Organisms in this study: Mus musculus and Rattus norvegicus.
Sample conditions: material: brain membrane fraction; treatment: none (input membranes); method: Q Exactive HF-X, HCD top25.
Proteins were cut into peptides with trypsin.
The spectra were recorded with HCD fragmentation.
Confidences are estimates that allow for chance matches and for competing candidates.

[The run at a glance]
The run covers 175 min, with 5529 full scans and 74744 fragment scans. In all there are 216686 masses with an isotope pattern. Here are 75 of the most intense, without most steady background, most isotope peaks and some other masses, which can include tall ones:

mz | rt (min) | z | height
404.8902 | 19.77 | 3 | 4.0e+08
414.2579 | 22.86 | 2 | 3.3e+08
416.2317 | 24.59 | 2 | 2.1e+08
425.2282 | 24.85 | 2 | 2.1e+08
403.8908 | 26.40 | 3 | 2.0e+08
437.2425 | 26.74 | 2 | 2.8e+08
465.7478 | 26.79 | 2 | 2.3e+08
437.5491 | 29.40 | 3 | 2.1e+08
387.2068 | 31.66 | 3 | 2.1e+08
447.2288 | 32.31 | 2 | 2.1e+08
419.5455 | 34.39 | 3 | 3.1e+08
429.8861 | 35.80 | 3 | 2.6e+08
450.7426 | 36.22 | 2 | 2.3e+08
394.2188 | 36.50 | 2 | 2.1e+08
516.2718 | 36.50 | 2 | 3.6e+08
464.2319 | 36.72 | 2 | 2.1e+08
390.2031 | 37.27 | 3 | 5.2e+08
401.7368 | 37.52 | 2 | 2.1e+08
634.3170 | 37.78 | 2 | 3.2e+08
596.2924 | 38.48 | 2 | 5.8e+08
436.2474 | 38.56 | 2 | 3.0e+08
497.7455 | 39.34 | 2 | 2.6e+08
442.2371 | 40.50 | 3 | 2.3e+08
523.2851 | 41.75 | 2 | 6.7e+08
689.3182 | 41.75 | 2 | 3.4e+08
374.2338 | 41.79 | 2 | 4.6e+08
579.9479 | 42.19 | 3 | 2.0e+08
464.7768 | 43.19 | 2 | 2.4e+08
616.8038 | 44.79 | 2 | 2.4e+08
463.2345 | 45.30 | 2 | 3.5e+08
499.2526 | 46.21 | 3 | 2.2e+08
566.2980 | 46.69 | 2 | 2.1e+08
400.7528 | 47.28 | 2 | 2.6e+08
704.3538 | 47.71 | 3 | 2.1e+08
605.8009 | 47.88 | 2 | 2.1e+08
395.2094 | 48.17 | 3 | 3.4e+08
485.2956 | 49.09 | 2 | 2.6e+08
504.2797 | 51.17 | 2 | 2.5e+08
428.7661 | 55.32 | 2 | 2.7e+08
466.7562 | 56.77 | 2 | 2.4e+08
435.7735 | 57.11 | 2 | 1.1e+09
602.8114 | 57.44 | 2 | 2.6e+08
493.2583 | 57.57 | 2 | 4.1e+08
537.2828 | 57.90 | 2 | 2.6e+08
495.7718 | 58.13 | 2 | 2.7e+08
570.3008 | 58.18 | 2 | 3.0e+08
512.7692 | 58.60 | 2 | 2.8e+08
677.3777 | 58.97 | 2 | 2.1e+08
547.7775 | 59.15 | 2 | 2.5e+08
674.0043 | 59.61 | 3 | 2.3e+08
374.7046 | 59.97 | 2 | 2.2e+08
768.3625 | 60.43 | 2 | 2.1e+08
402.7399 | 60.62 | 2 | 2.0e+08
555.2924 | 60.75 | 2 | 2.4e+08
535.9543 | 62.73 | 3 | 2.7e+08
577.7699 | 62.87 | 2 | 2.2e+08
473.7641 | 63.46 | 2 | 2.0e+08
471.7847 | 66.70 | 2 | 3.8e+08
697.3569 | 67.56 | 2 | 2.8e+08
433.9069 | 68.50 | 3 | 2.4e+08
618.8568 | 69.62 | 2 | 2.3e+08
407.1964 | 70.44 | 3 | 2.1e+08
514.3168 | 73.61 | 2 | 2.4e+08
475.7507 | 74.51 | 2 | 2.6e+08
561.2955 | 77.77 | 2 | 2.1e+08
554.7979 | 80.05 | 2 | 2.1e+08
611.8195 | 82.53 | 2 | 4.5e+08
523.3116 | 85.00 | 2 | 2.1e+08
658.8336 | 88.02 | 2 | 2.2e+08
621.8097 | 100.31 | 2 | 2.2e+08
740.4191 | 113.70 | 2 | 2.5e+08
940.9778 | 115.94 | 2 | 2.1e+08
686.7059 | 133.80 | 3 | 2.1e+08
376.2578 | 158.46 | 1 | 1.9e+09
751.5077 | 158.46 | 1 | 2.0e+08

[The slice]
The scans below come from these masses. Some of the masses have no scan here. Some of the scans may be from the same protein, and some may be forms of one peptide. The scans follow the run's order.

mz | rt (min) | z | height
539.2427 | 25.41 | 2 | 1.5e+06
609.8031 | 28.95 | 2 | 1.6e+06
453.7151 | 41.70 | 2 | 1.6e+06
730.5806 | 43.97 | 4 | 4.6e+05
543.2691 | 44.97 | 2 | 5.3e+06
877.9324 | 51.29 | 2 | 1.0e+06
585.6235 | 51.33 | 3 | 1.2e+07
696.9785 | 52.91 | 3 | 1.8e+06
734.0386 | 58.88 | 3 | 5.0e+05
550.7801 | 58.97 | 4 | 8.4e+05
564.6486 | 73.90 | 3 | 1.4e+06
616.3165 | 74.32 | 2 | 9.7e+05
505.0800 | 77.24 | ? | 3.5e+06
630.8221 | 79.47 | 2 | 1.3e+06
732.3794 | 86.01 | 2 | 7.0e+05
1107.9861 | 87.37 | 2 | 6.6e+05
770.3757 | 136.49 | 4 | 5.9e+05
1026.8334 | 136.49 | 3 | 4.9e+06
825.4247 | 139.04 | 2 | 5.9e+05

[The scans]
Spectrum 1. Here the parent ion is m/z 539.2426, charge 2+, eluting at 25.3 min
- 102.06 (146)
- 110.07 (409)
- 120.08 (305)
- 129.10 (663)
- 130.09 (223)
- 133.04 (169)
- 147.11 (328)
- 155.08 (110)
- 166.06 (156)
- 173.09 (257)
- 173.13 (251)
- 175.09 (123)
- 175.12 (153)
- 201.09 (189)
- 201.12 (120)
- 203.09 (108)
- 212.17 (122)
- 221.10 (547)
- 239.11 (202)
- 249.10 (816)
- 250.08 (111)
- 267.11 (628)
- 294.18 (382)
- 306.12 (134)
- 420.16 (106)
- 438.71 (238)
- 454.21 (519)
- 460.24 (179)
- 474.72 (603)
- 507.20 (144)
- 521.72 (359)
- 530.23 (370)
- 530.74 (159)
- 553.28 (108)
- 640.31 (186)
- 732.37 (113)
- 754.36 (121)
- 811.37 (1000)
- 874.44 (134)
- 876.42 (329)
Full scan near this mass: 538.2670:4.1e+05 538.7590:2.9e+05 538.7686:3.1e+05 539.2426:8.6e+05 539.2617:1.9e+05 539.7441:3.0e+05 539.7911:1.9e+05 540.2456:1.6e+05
Identified fragments:
mz,ion
147.11,y_1
294.18,y_2
454.21,y_3
553.28,y_4
640.31,y_5
754.36,y_6
811.37,y_7
474.72,y_8^2+
267.11,b_2
129.10,y_1-H2O
130.09,y_1-NH3
249.10,b_2-H2O
306.12,b_3-H2O
420.16,b_4-H2O
507.20,b_5-H2O
102.06,a_1
239.11,a_2
530.23,prec-H2O^2+
110.07,immonium H
120.08,immonium F
133.04,immonium C(cam)
530.74,prec-H2O^2+ M+1
Candidate: EHGNSVC[+57.0215]FK
Assignment confidence: near certain
Protein: Potassium/sodium hyperpolarization-activated cyclic nucleotide-gated channel 1 (Hcn1, O88704)

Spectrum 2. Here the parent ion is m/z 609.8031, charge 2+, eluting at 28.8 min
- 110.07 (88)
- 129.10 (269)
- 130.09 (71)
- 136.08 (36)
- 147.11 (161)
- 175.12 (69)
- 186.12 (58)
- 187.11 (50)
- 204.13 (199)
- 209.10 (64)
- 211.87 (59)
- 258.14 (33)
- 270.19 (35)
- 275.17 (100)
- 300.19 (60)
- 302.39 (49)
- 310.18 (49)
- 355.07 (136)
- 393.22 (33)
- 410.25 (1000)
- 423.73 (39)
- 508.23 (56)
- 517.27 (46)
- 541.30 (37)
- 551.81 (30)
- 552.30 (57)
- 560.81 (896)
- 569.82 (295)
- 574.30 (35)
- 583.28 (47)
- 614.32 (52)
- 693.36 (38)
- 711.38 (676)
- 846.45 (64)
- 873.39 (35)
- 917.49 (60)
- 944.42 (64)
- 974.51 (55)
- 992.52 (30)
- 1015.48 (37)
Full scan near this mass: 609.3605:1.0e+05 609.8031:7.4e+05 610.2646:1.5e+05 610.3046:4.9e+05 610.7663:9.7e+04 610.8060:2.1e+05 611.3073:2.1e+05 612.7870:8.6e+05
Identified fragments:
mz,ion
147.11,y_1
204.13,y_2
275.17,y_3
517.27,y_7
614.32,y_8
711.38,y_9
270.19,b_2
508.23,b_4
873.39,b_9
944.42,b_10
1015.48,b_11
129.10,y_1-H2O
130.09,y_1-NH3
186.12,y_2-H2O
187.11,y_2-NH3
258.14,y_3-NH3
310.18,b_3-NH3
410.25,b_4-H3PO4
846.45,b_10-H3PO4
423.73,b_10-H3PO4^2+
917.49,b_11-H3PO4
974.51,b_12-H3PO4
560.81,prec-H3PO4^2+
Candidate: RLGT[+79.9663]PPGGGAAGK
Assignment confidence: near certain
Protein: Potassium/sodium hyperpolarization-activated cyclic nucleotide-gated channel 1 (Hcn1, O88704)

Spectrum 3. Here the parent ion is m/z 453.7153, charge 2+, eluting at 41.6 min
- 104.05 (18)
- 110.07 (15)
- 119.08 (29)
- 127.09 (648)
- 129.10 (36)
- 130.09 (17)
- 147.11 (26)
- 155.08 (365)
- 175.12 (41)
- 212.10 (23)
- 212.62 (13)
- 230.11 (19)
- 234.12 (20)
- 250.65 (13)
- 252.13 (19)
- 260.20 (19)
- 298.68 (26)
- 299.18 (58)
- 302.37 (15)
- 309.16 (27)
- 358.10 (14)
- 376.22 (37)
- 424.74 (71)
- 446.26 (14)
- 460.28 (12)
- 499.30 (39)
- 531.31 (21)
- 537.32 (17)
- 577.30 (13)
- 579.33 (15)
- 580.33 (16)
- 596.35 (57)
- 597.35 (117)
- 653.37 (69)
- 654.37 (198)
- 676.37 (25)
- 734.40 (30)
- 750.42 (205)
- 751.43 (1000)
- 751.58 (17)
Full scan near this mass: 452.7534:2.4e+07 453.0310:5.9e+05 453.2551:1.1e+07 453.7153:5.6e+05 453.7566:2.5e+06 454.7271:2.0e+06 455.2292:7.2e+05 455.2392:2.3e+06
Identified fragments: no ion series assigned
Candidate: not identified
A peptide near this m/z would explain some peaks: GPPGPPGGLR/2 at m/z 452.75, with b_2 155.08, y_1 175.12, b_3 252.13, b_4 309.16, y_5 499.30, y_6 596.35, y_7 653.37, y_8 750.42

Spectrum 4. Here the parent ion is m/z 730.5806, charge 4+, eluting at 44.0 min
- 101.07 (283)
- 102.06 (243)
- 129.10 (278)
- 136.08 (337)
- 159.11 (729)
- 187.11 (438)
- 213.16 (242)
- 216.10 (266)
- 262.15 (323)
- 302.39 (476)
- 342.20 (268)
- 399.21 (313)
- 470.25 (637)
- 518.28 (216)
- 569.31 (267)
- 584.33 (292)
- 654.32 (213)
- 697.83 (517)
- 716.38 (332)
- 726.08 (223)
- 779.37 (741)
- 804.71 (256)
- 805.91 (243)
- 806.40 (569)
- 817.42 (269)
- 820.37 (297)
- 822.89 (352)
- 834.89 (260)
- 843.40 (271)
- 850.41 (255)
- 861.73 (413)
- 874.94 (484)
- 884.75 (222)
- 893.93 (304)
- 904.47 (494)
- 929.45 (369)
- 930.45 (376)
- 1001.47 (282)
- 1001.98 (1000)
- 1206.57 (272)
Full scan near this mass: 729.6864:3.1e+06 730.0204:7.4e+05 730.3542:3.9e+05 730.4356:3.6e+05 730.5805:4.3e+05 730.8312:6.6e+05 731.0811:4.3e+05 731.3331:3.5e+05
Identified fragments:
mz,ion
262.15,y_2
399.21,y_3
470.25,y_4
569.31,y_5
716.38,y_6
817.42,y_7
904.47,y_8
1206.57,y_11
654.32,y_12^2+
697.83,y_13^2+
779.37,y_14^2+
843.40,y_15^2+
834.89,y_15-NH3^2+
726.08,prec-H2O^4+
101.07,immonium Q
136.08,immonium Y
Candidate: LSHTSSTSSDSGSQYSTSSQSTFVAHSR
Assignment confidence: very likely
Protein: FERM domain-containing protein 4A (Frmd4a, Q8BIE6)

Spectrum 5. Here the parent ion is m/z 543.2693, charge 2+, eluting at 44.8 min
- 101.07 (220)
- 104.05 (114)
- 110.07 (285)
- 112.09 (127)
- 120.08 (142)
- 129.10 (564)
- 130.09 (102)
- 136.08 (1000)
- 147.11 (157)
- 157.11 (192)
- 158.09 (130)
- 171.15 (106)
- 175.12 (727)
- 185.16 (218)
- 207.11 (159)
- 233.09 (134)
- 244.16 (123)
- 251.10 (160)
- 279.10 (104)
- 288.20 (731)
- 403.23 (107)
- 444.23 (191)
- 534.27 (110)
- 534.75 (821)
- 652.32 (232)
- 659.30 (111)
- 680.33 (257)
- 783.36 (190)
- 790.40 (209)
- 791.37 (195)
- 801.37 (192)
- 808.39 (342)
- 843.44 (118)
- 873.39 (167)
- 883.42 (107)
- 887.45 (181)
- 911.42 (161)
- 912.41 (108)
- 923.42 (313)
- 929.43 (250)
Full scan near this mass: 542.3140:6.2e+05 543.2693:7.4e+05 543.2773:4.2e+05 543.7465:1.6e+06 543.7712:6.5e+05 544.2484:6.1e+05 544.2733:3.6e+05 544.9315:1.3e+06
Identified fragments:
mz,ion
175.12,y_1
801.37,y_6
929.43,y_7
652.32,b_5
783.36,b_6
911.42,b_7
157.11,y_1-H2O
158.09,y_1-NH3
912.41,y_7-NH3
883.42,a_7
534.27,prec-H2O^2+
534.75,prec-NH3^2+
101.07,immonium Q
104.05,immonium M
112.09,immonium R-NH3
120.08,immonium F
136.08,immonium Y
Candidate: RQYGFMQR
Assignment confidence: near certain
Protein: Potassium/sodium hyperpolarization-activated cyclic nucleotide-gated channel 1 (Hcn1, O88704)
Looks chimeric with: YDQNYDIR/2 at m/z 543.75, with b_2 279.10, y_2 288.20, y_3 403.23, y_5 680.33, y_6 808.39, y_7 923.42

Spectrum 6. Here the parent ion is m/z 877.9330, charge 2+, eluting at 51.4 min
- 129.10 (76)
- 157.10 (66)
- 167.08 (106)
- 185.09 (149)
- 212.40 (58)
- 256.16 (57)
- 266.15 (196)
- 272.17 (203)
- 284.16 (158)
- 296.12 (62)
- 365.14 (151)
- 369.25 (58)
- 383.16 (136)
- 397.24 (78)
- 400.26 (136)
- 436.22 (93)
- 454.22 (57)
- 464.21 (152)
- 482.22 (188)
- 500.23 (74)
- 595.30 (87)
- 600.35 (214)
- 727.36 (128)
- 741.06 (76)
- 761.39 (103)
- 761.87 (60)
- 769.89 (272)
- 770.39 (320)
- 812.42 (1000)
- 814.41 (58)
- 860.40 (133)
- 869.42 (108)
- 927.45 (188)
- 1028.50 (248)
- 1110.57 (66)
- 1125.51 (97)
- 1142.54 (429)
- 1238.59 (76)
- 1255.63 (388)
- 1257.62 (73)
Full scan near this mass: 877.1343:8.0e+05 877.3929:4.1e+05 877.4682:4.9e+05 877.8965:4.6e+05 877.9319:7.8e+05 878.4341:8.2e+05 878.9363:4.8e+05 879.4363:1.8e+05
Identified fragments:
mz,ion
272.17,y_2
400.26,y_3
600.35,y_5
812.42,y_7
927.45,y_8
1028.50,y_9
1142.54,y_10
1255.63,y_11
769.89,y_14^2+
500.23,b_5
727.36,b_7
1125.51,y_10-NH3
1238.59,y_11-NH3
761.39,y_14-NH3^2+
296.12,b_3-H2O
383.16,b_4-H2O
482.22,b_5-H2O
595.30,b_6-H2O
869.42,prec-NH3^2+
157.10,internal SP-CO
167.08,internal SP-H2O
185.09,internal SP
266.15,internal PSV-H2O
284.16,internal PSV
397.24,internal PSVL
770.39,y_14^2+ M+1
Candidate: ESPSVLNTDPDAEKPR
Assignment confidence: near certain
Protein: Potassium/sodium hyperpolarization-activated cyclic nucleotide-gated channel 1 (Hcn1, O88704)

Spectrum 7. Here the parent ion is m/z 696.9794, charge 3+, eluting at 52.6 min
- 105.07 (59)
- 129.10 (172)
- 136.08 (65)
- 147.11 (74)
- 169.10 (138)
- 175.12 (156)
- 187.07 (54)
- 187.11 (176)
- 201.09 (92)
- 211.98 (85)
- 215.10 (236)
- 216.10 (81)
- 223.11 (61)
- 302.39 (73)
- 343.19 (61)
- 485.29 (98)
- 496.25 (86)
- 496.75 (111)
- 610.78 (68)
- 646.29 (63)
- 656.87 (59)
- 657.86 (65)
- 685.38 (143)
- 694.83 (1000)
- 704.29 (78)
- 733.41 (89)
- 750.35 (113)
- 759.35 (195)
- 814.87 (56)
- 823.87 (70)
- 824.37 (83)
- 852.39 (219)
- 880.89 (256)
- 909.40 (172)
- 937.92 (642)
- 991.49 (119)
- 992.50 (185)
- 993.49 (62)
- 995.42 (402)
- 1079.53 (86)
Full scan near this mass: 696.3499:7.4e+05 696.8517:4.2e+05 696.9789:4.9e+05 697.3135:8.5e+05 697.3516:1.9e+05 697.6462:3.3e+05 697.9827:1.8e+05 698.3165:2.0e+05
Identified fragments:
mz,ion
175.12,y_1
485.29,y_4
685.38,y_6
343.19,y_6^2+
610.78,y_11^2+
694.83,y_13^2+
759.35,y_14^2+
823.87,y_15^2+
852.39,y_16^2+
880.89,y_17^2+
909.40,y_18^2+
937.92,y_19^2+
995.42,y_20^2+
215.10,b_2
750.35,y_14-H2O^2+
814.87,y_15-H2O^2+
187.11,a_2
169.10,internal PA
187.07,internal GE
201.09,internal AE
216.10,internal AGS
824.37,y_15^2+ M+1
Candidate: VDGGGGEEPAGSFEDAEGPRR
Assignment confidence: near certain
Protein: Potassium/sodium hyperpolarization-activated cyclic nucleotide-gated channel 1 (Hcn1, O88704)

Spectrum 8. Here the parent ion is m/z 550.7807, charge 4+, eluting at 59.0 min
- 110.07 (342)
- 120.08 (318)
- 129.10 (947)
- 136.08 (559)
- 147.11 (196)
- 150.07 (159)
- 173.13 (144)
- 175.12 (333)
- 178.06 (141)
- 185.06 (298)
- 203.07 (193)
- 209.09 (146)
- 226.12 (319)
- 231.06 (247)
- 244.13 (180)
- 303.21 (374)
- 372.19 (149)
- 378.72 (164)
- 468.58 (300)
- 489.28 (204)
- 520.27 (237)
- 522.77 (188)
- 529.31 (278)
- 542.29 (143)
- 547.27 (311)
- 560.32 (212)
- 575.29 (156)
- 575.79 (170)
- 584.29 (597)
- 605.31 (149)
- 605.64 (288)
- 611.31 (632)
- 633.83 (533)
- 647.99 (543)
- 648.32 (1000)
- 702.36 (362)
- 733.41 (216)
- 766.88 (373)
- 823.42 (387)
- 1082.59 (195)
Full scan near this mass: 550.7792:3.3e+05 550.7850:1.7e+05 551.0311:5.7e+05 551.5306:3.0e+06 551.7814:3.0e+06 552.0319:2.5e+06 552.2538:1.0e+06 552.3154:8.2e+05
Identified fragments:
mz,ion
175.12,y_1
303.21,y_2
489.28,y_4
560.32,y_5
378.72,y_7^2+
1082.59,y_11
733.41,y_15^2+
231.06,b_2
203.07,a_2
120.08,immonium F
Candidate: DDGNSVFPSKAPATGPVAADKR
Assignment confidence: very likely
Protein: Potassium/sodium hyperpolarization-activated cyclic nucleotide-gated channel 1 (Hcn1, O88704)

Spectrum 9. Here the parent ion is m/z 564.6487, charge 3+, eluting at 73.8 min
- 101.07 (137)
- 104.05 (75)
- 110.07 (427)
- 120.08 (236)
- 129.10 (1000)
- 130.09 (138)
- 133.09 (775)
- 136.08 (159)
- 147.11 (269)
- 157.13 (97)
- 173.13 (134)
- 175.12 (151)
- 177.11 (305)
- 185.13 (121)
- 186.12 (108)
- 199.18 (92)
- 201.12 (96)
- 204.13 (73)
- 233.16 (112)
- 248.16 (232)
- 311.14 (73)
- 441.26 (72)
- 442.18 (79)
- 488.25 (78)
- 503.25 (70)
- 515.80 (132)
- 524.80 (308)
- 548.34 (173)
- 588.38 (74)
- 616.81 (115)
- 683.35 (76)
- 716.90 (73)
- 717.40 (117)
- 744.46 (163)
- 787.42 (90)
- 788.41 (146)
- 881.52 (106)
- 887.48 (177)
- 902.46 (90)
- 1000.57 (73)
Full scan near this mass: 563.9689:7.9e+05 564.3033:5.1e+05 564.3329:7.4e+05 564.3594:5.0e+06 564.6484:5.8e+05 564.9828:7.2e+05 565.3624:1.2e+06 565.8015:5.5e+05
Identified fragments:
mz,ion
147.11,y_1
248.16,y_2
744.46,y_8
881.52,y_9
441.26,y_9^2+
716.90,y_13^2+
503.25,b_8^2+
616.81,b_11^2+
129.10,y_1-H2O
130.09,y_1-NH3
442.18,internal MYF
101.07,immonium Q
104.05,immonium M
110.07,immonium H
120.08,immonium F
136.08,immonium Y
717.40,y_13^2+ M+1
Candidate: KMYFIQHGVAGVITK
Assignment confidence: near certain
Protein: Potassium/sodium hyperpolarization-activated cyclic nucleotide-gated channel 1 (Hcn1, O88704)

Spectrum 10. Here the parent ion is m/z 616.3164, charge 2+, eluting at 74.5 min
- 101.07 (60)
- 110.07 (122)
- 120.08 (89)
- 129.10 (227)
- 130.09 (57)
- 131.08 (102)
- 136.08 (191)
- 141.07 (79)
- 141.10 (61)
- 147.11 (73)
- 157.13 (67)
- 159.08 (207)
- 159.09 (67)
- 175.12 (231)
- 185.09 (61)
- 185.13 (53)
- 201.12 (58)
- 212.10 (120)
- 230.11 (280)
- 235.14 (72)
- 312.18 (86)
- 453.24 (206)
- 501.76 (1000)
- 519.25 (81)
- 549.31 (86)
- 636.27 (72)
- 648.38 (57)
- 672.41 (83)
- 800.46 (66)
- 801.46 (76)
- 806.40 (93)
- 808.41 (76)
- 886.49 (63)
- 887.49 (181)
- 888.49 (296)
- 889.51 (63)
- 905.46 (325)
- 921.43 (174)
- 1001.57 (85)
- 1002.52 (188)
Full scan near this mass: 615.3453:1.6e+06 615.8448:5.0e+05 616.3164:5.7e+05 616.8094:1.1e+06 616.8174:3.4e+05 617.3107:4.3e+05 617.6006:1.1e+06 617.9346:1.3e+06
Identified fragments:
mz,ion
175.12,y_1
549.31,y_5
648.38,y_6
808.41,y_7
905.46,y_8
453.24,y_8^2+
1002.52,y_9
501.76,y_9^2+
159.08,b_2
230.11,b_3
141.07,b_2-H2O
212.10,b_3-H2O
131.08,a_2
120.08,immonium F
Candidate: GTAPPC[+57.0215]VFAVGR
Assignment confidence: near certain
Protein: Phosphatidylinositol 3,4,5-trisphosphate-dependent Rac exchanger 1 protein (Prex1, Q69ZK0)

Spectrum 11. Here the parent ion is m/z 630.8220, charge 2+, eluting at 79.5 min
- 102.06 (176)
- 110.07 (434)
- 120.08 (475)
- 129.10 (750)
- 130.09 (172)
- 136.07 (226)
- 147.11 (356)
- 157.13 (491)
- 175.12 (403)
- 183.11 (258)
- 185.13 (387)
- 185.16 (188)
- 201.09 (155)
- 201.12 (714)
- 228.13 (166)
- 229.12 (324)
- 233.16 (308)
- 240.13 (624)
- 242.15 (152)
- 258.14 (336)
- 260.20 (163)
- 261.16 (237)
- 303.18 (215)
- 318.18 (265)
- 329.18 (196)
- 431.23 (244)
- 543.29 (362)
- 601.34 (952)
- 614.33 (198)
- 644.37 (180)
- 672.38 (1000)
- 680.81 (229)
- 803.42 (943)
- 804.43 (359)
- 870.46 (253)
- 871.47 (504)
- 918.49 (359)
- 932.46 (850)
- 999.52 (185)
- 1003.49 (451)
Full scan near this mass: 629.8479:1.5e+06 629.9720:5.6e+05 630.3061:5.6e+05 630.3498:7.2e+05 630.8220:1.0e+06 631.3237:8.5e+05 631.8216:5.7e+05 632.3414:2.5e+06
Identified fragments:
mz,ion
175.12,y_1
303.18,y_3
431.23,y_4
601.34,y_6
672.38,y_7
803.42,y_8
932.46,y_9
1003.49,y_10
258.14,b_3
329.18,b_4
240.13,b_3-H2O
157.13,internal LA-CO
183.11,internal SL-H2O
185.13,internal LA
201.09,internal AE
201.12,internal SL
242.15,internal LQ
102.06,immonium E
804.43,y_8 M+1
Candidate: GSLAEMAGLQAGR
Assignment confidence: near certain
Protein: Phosphatidylinositol 3,4,5-trisphosphate-dependent Rac exchanger 1 protein (Prex1, Q69ZK0)

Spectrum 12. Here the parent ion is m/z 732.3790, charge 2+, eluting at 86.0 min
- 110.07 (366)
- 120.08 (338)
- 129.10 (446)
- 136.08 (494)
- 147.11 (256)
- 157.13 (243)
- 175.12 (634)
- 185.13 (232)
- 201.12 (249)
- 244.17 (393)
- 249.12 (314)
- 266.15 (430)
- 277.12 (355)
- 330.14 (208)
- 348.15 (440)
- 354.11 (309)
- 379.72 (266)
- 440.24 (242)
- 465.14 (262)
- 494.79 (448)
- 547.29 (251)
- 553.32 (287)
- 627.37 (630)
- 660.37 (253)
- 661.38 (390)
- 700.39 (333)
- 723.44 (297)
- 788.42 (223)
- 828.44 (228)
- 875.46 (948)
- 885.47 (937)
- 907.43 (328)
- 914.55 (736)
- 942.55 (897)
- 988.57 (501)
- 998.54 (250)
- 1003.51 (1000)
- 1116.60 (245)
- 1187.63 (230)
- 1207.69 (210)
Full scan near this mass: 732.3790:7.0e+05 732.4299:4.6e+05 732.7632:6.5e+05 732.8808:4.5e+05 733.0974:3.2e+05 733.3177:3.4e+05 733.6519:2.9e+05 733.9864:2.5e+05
Identified fragments:
mz,ion
175.12,y_1
547.29,y_5
660.37,y_6
788.42,y_7
875.46,y_8
1003.51,y_9
1116.60,y_10
1187.63,y_11
277.12,b_2
348.15,b_3
330.14,b_3-H2O
249.12,a_2
120.08,immonium F
Candidate: EFAIQSQITEAAR
Assignment confidence: near certain
Protein: FERM domain-containing protein 4A (Frmd4a, Q8BIE6)

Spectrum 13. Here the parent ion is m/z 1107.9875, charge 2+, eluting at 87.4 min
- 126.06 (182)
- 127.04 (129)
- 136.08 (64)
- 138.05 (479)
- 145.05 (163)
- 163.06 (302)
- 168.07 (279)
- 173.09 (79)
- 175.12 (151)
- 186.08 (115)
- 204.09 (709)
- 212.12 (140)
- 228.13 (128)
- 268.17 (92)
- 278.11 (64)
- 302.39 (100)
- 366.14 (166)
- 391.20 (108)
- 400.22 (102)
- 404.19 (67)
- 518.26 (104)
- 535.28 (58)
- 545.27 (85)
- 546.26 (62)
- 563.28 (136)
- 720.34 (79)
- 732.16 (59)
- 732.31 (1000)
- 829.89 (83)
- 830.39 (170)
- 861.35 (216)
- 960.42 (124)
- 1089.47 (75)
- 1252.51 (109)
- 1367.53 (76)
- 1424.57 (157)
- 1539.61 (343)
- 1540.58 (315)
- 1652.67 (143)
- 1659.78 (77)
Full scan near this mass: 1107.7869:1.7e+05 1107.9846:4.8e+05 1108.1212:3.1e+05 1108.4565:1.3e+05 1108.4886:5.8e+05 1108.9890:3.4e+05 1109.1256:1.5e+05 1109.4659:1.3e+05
Identified fragments: no ion series assigned
Candidate: unassigned

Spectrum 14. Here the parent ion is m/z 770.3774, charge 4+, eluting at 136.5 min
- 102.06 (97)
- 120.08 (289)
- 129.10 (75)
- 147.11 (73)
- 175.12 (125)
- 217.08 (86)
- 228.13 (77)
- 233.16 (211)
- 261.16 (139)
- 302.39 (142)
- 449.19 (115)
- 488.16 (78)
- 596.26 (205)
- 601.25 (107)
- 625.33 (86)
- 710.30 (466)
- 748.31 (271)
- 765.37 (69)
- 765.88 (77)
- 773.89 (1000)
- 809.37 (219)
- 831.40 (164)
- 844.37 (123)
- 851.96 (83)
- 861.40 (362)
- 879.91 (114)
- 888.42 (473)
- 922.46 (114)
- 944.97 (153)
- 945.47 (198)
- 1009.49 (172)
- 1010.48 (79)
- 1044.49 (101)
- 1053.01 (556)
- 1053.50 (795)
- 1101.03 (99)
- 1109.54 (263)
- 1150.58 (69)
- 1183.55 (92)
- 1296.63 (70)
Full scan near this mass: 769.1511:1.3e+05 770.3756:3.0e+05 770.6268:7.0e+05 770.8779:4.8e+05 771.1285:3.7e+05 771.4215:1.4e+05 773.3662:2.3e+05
Identified fragments:
mz,ion
175.12,y_1
449.19,y_3
596.26,y_4
710.30,y_5
809.37,y_6
922.46,y_7
773.89,y_12^2+
831.40,y_13^2+
888.42,y_14^2+
944.97,y_15^2+
1009.49,y_16^2+
1053.01,y_17^2+
1109.54,y_18^2+
261.16,b_2
748.31,b_6
861.40,b_7
765.37,y_12-NH3^2+
879.91,y_14-NH3^2+
1101.03,y_18-NH3^2+
844.37,b_7-NH3
1044.49,b_9-NH3
233.16,a_2
765.88,prec-H2O^4+
217.08,internal SE
228.13,internal NI
488.16,internal DEEN
625.33,internal PLREE
102.06,immonium E
120.08,immonium F
945.47,y_15^2+ M+1
1053.50,y_17^2+ M+1
Candidate: IFDEENILSELNDPLREEIVNFNC[+57.0215]R
Assignment confidence: near certain
Protein: Potassium/sodium hyperpolarization-activated cyclic nucleotide-gated channel 1 (Hcn1, O88704)

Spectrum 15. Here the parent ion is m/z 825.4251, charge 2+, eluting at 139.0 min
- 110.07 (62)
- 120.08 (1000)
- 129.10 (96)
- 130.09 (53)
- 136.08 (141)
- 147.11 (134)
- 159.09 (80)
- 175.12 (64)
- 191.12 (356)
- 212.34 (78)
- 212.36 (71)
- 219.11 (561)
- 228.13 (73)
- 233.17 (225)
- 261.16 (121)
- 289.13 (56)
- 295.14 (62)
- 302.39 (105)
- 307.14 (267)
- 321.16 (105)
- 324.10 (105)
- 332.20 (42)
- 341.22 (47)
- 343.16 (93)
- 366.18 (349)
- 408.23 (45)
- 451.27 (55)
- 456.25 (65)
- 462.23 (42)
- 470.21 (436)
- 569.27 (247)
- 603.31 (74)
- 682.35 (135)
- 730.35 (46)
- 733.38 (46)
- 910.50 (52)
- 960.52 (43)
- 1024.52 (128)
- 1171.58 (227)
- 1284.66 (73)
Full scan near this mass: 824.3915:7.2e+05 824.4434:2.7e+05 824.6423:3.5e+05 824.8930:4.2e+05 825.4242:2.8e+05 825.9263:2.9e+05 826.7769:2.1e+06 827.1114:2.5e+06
Identified fragments:
mz,ion
147.11,y_1
307.14,y_2
470.21,y_3
569.27,y_4
682.35,y_5
1024.52,y_8
1171.58,y_9
1284.66,y_10
219.11,b_2
366.18,b_3
129.10,y_1-H2O
130.09,y_1-NH3
289.13,y_2-H2O
191.12,a_2
228.13,internal NL
233.17,internal FL-CO
261.16,internal FL
295.14,internal FF
324.10,internal YC[+57.0215]
341.22,internal NLL
343.16,internal DNL
408.23,internal FFL
456.25,internal DNLL
120.08,immonium F
136.08,immonium Y
Candidate: AFFLFDNLLVYC[+57.0215]K
Assignment confidence: near certain
Protein: Phosphatidylinositol 3,4,5-trisphosphate-dependent Rac exchanger 1 protein (Prex1, Q69ZK0)

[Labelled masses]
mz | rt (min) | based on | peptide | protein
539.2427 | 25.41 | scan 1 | EHGNSVC[+57.0215]FK | Hcn1
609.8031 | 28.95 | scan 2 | RLGT[+79.9663]PPGGGAAGK | Hcn1
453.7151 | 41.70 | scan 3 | unknown | -
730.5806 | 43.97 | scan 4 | LSHTSSTSSDSGSQYSTSSQSTFVAHSR | Frmd4a
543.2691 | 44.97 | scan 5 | RQYGFMQR | Hcn1
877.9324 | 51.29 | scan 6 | ESPSVLNTDPDAEKPR | Hcn1
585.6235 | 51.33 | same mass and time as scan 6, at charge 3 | ESPSVLNTDPDAEKPR | Hcn1
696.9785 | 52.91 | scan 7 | VDGGGGEEPAGSFEDAEGPRR | Hcn1
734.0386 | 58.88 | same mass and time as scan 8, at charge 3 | DDGNSVFPSKAPATGPVAADKR | Hcn1
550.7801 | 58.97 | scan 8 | DDGNSVFPSKAPATGPVAADKR | Hcn1
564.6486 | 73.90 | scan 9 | KMYFIQHGVAGVITK | Hcn1
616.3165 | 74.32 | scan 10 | GTAPPC[+57.0215]VFAVGR | Prex1
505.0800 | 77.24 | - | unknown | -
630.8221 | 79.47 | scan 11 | GSLAEMAGLQAGR | Prex1
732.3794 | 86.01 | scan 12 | EFAIQSQITEAAR | Frmd4a
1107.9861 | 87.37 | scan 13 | unknown | -
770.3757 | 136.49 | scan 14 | IFDEENILSELNDPLREEIVNFNC[+57.0215]R | Hcn1
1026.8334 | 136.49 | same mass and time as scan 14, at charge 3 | IFDEENILSELNDPLREEIVNFNC[+57.0215]R | Hcn1
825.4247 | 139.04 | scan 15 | AFFLFDNLLVYC[+57.0215]K | Prex1

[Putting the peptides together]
- Scans 1, 2, 5, 6, 7, 8, 9 and 14: 8 peptides of Potassium/sodium hyperpolarization-activated cyclic nucleotide-gated channel 1 (Hcn1, O88704). These scans cover residues 15-85, 432-456, 500-514 and 890-905 of its 910 residues.
- Scans 4 and 12: 2 peptides of FERM domain-containing protein 4A (Frmd4a, Q8BIE6). These scans cover residues 453-465 and 926-953 of its 1020 residues.
- Scans 10, 11 and 15: 3 peptides of Phosphatidylinositol 3,4,5-trisphosphate-dependent Rac exchanger 1 protein (Prex1, Q69ZK0). These scans cover residues 285-297, 649-661 and 720-731 of its 1650 residues.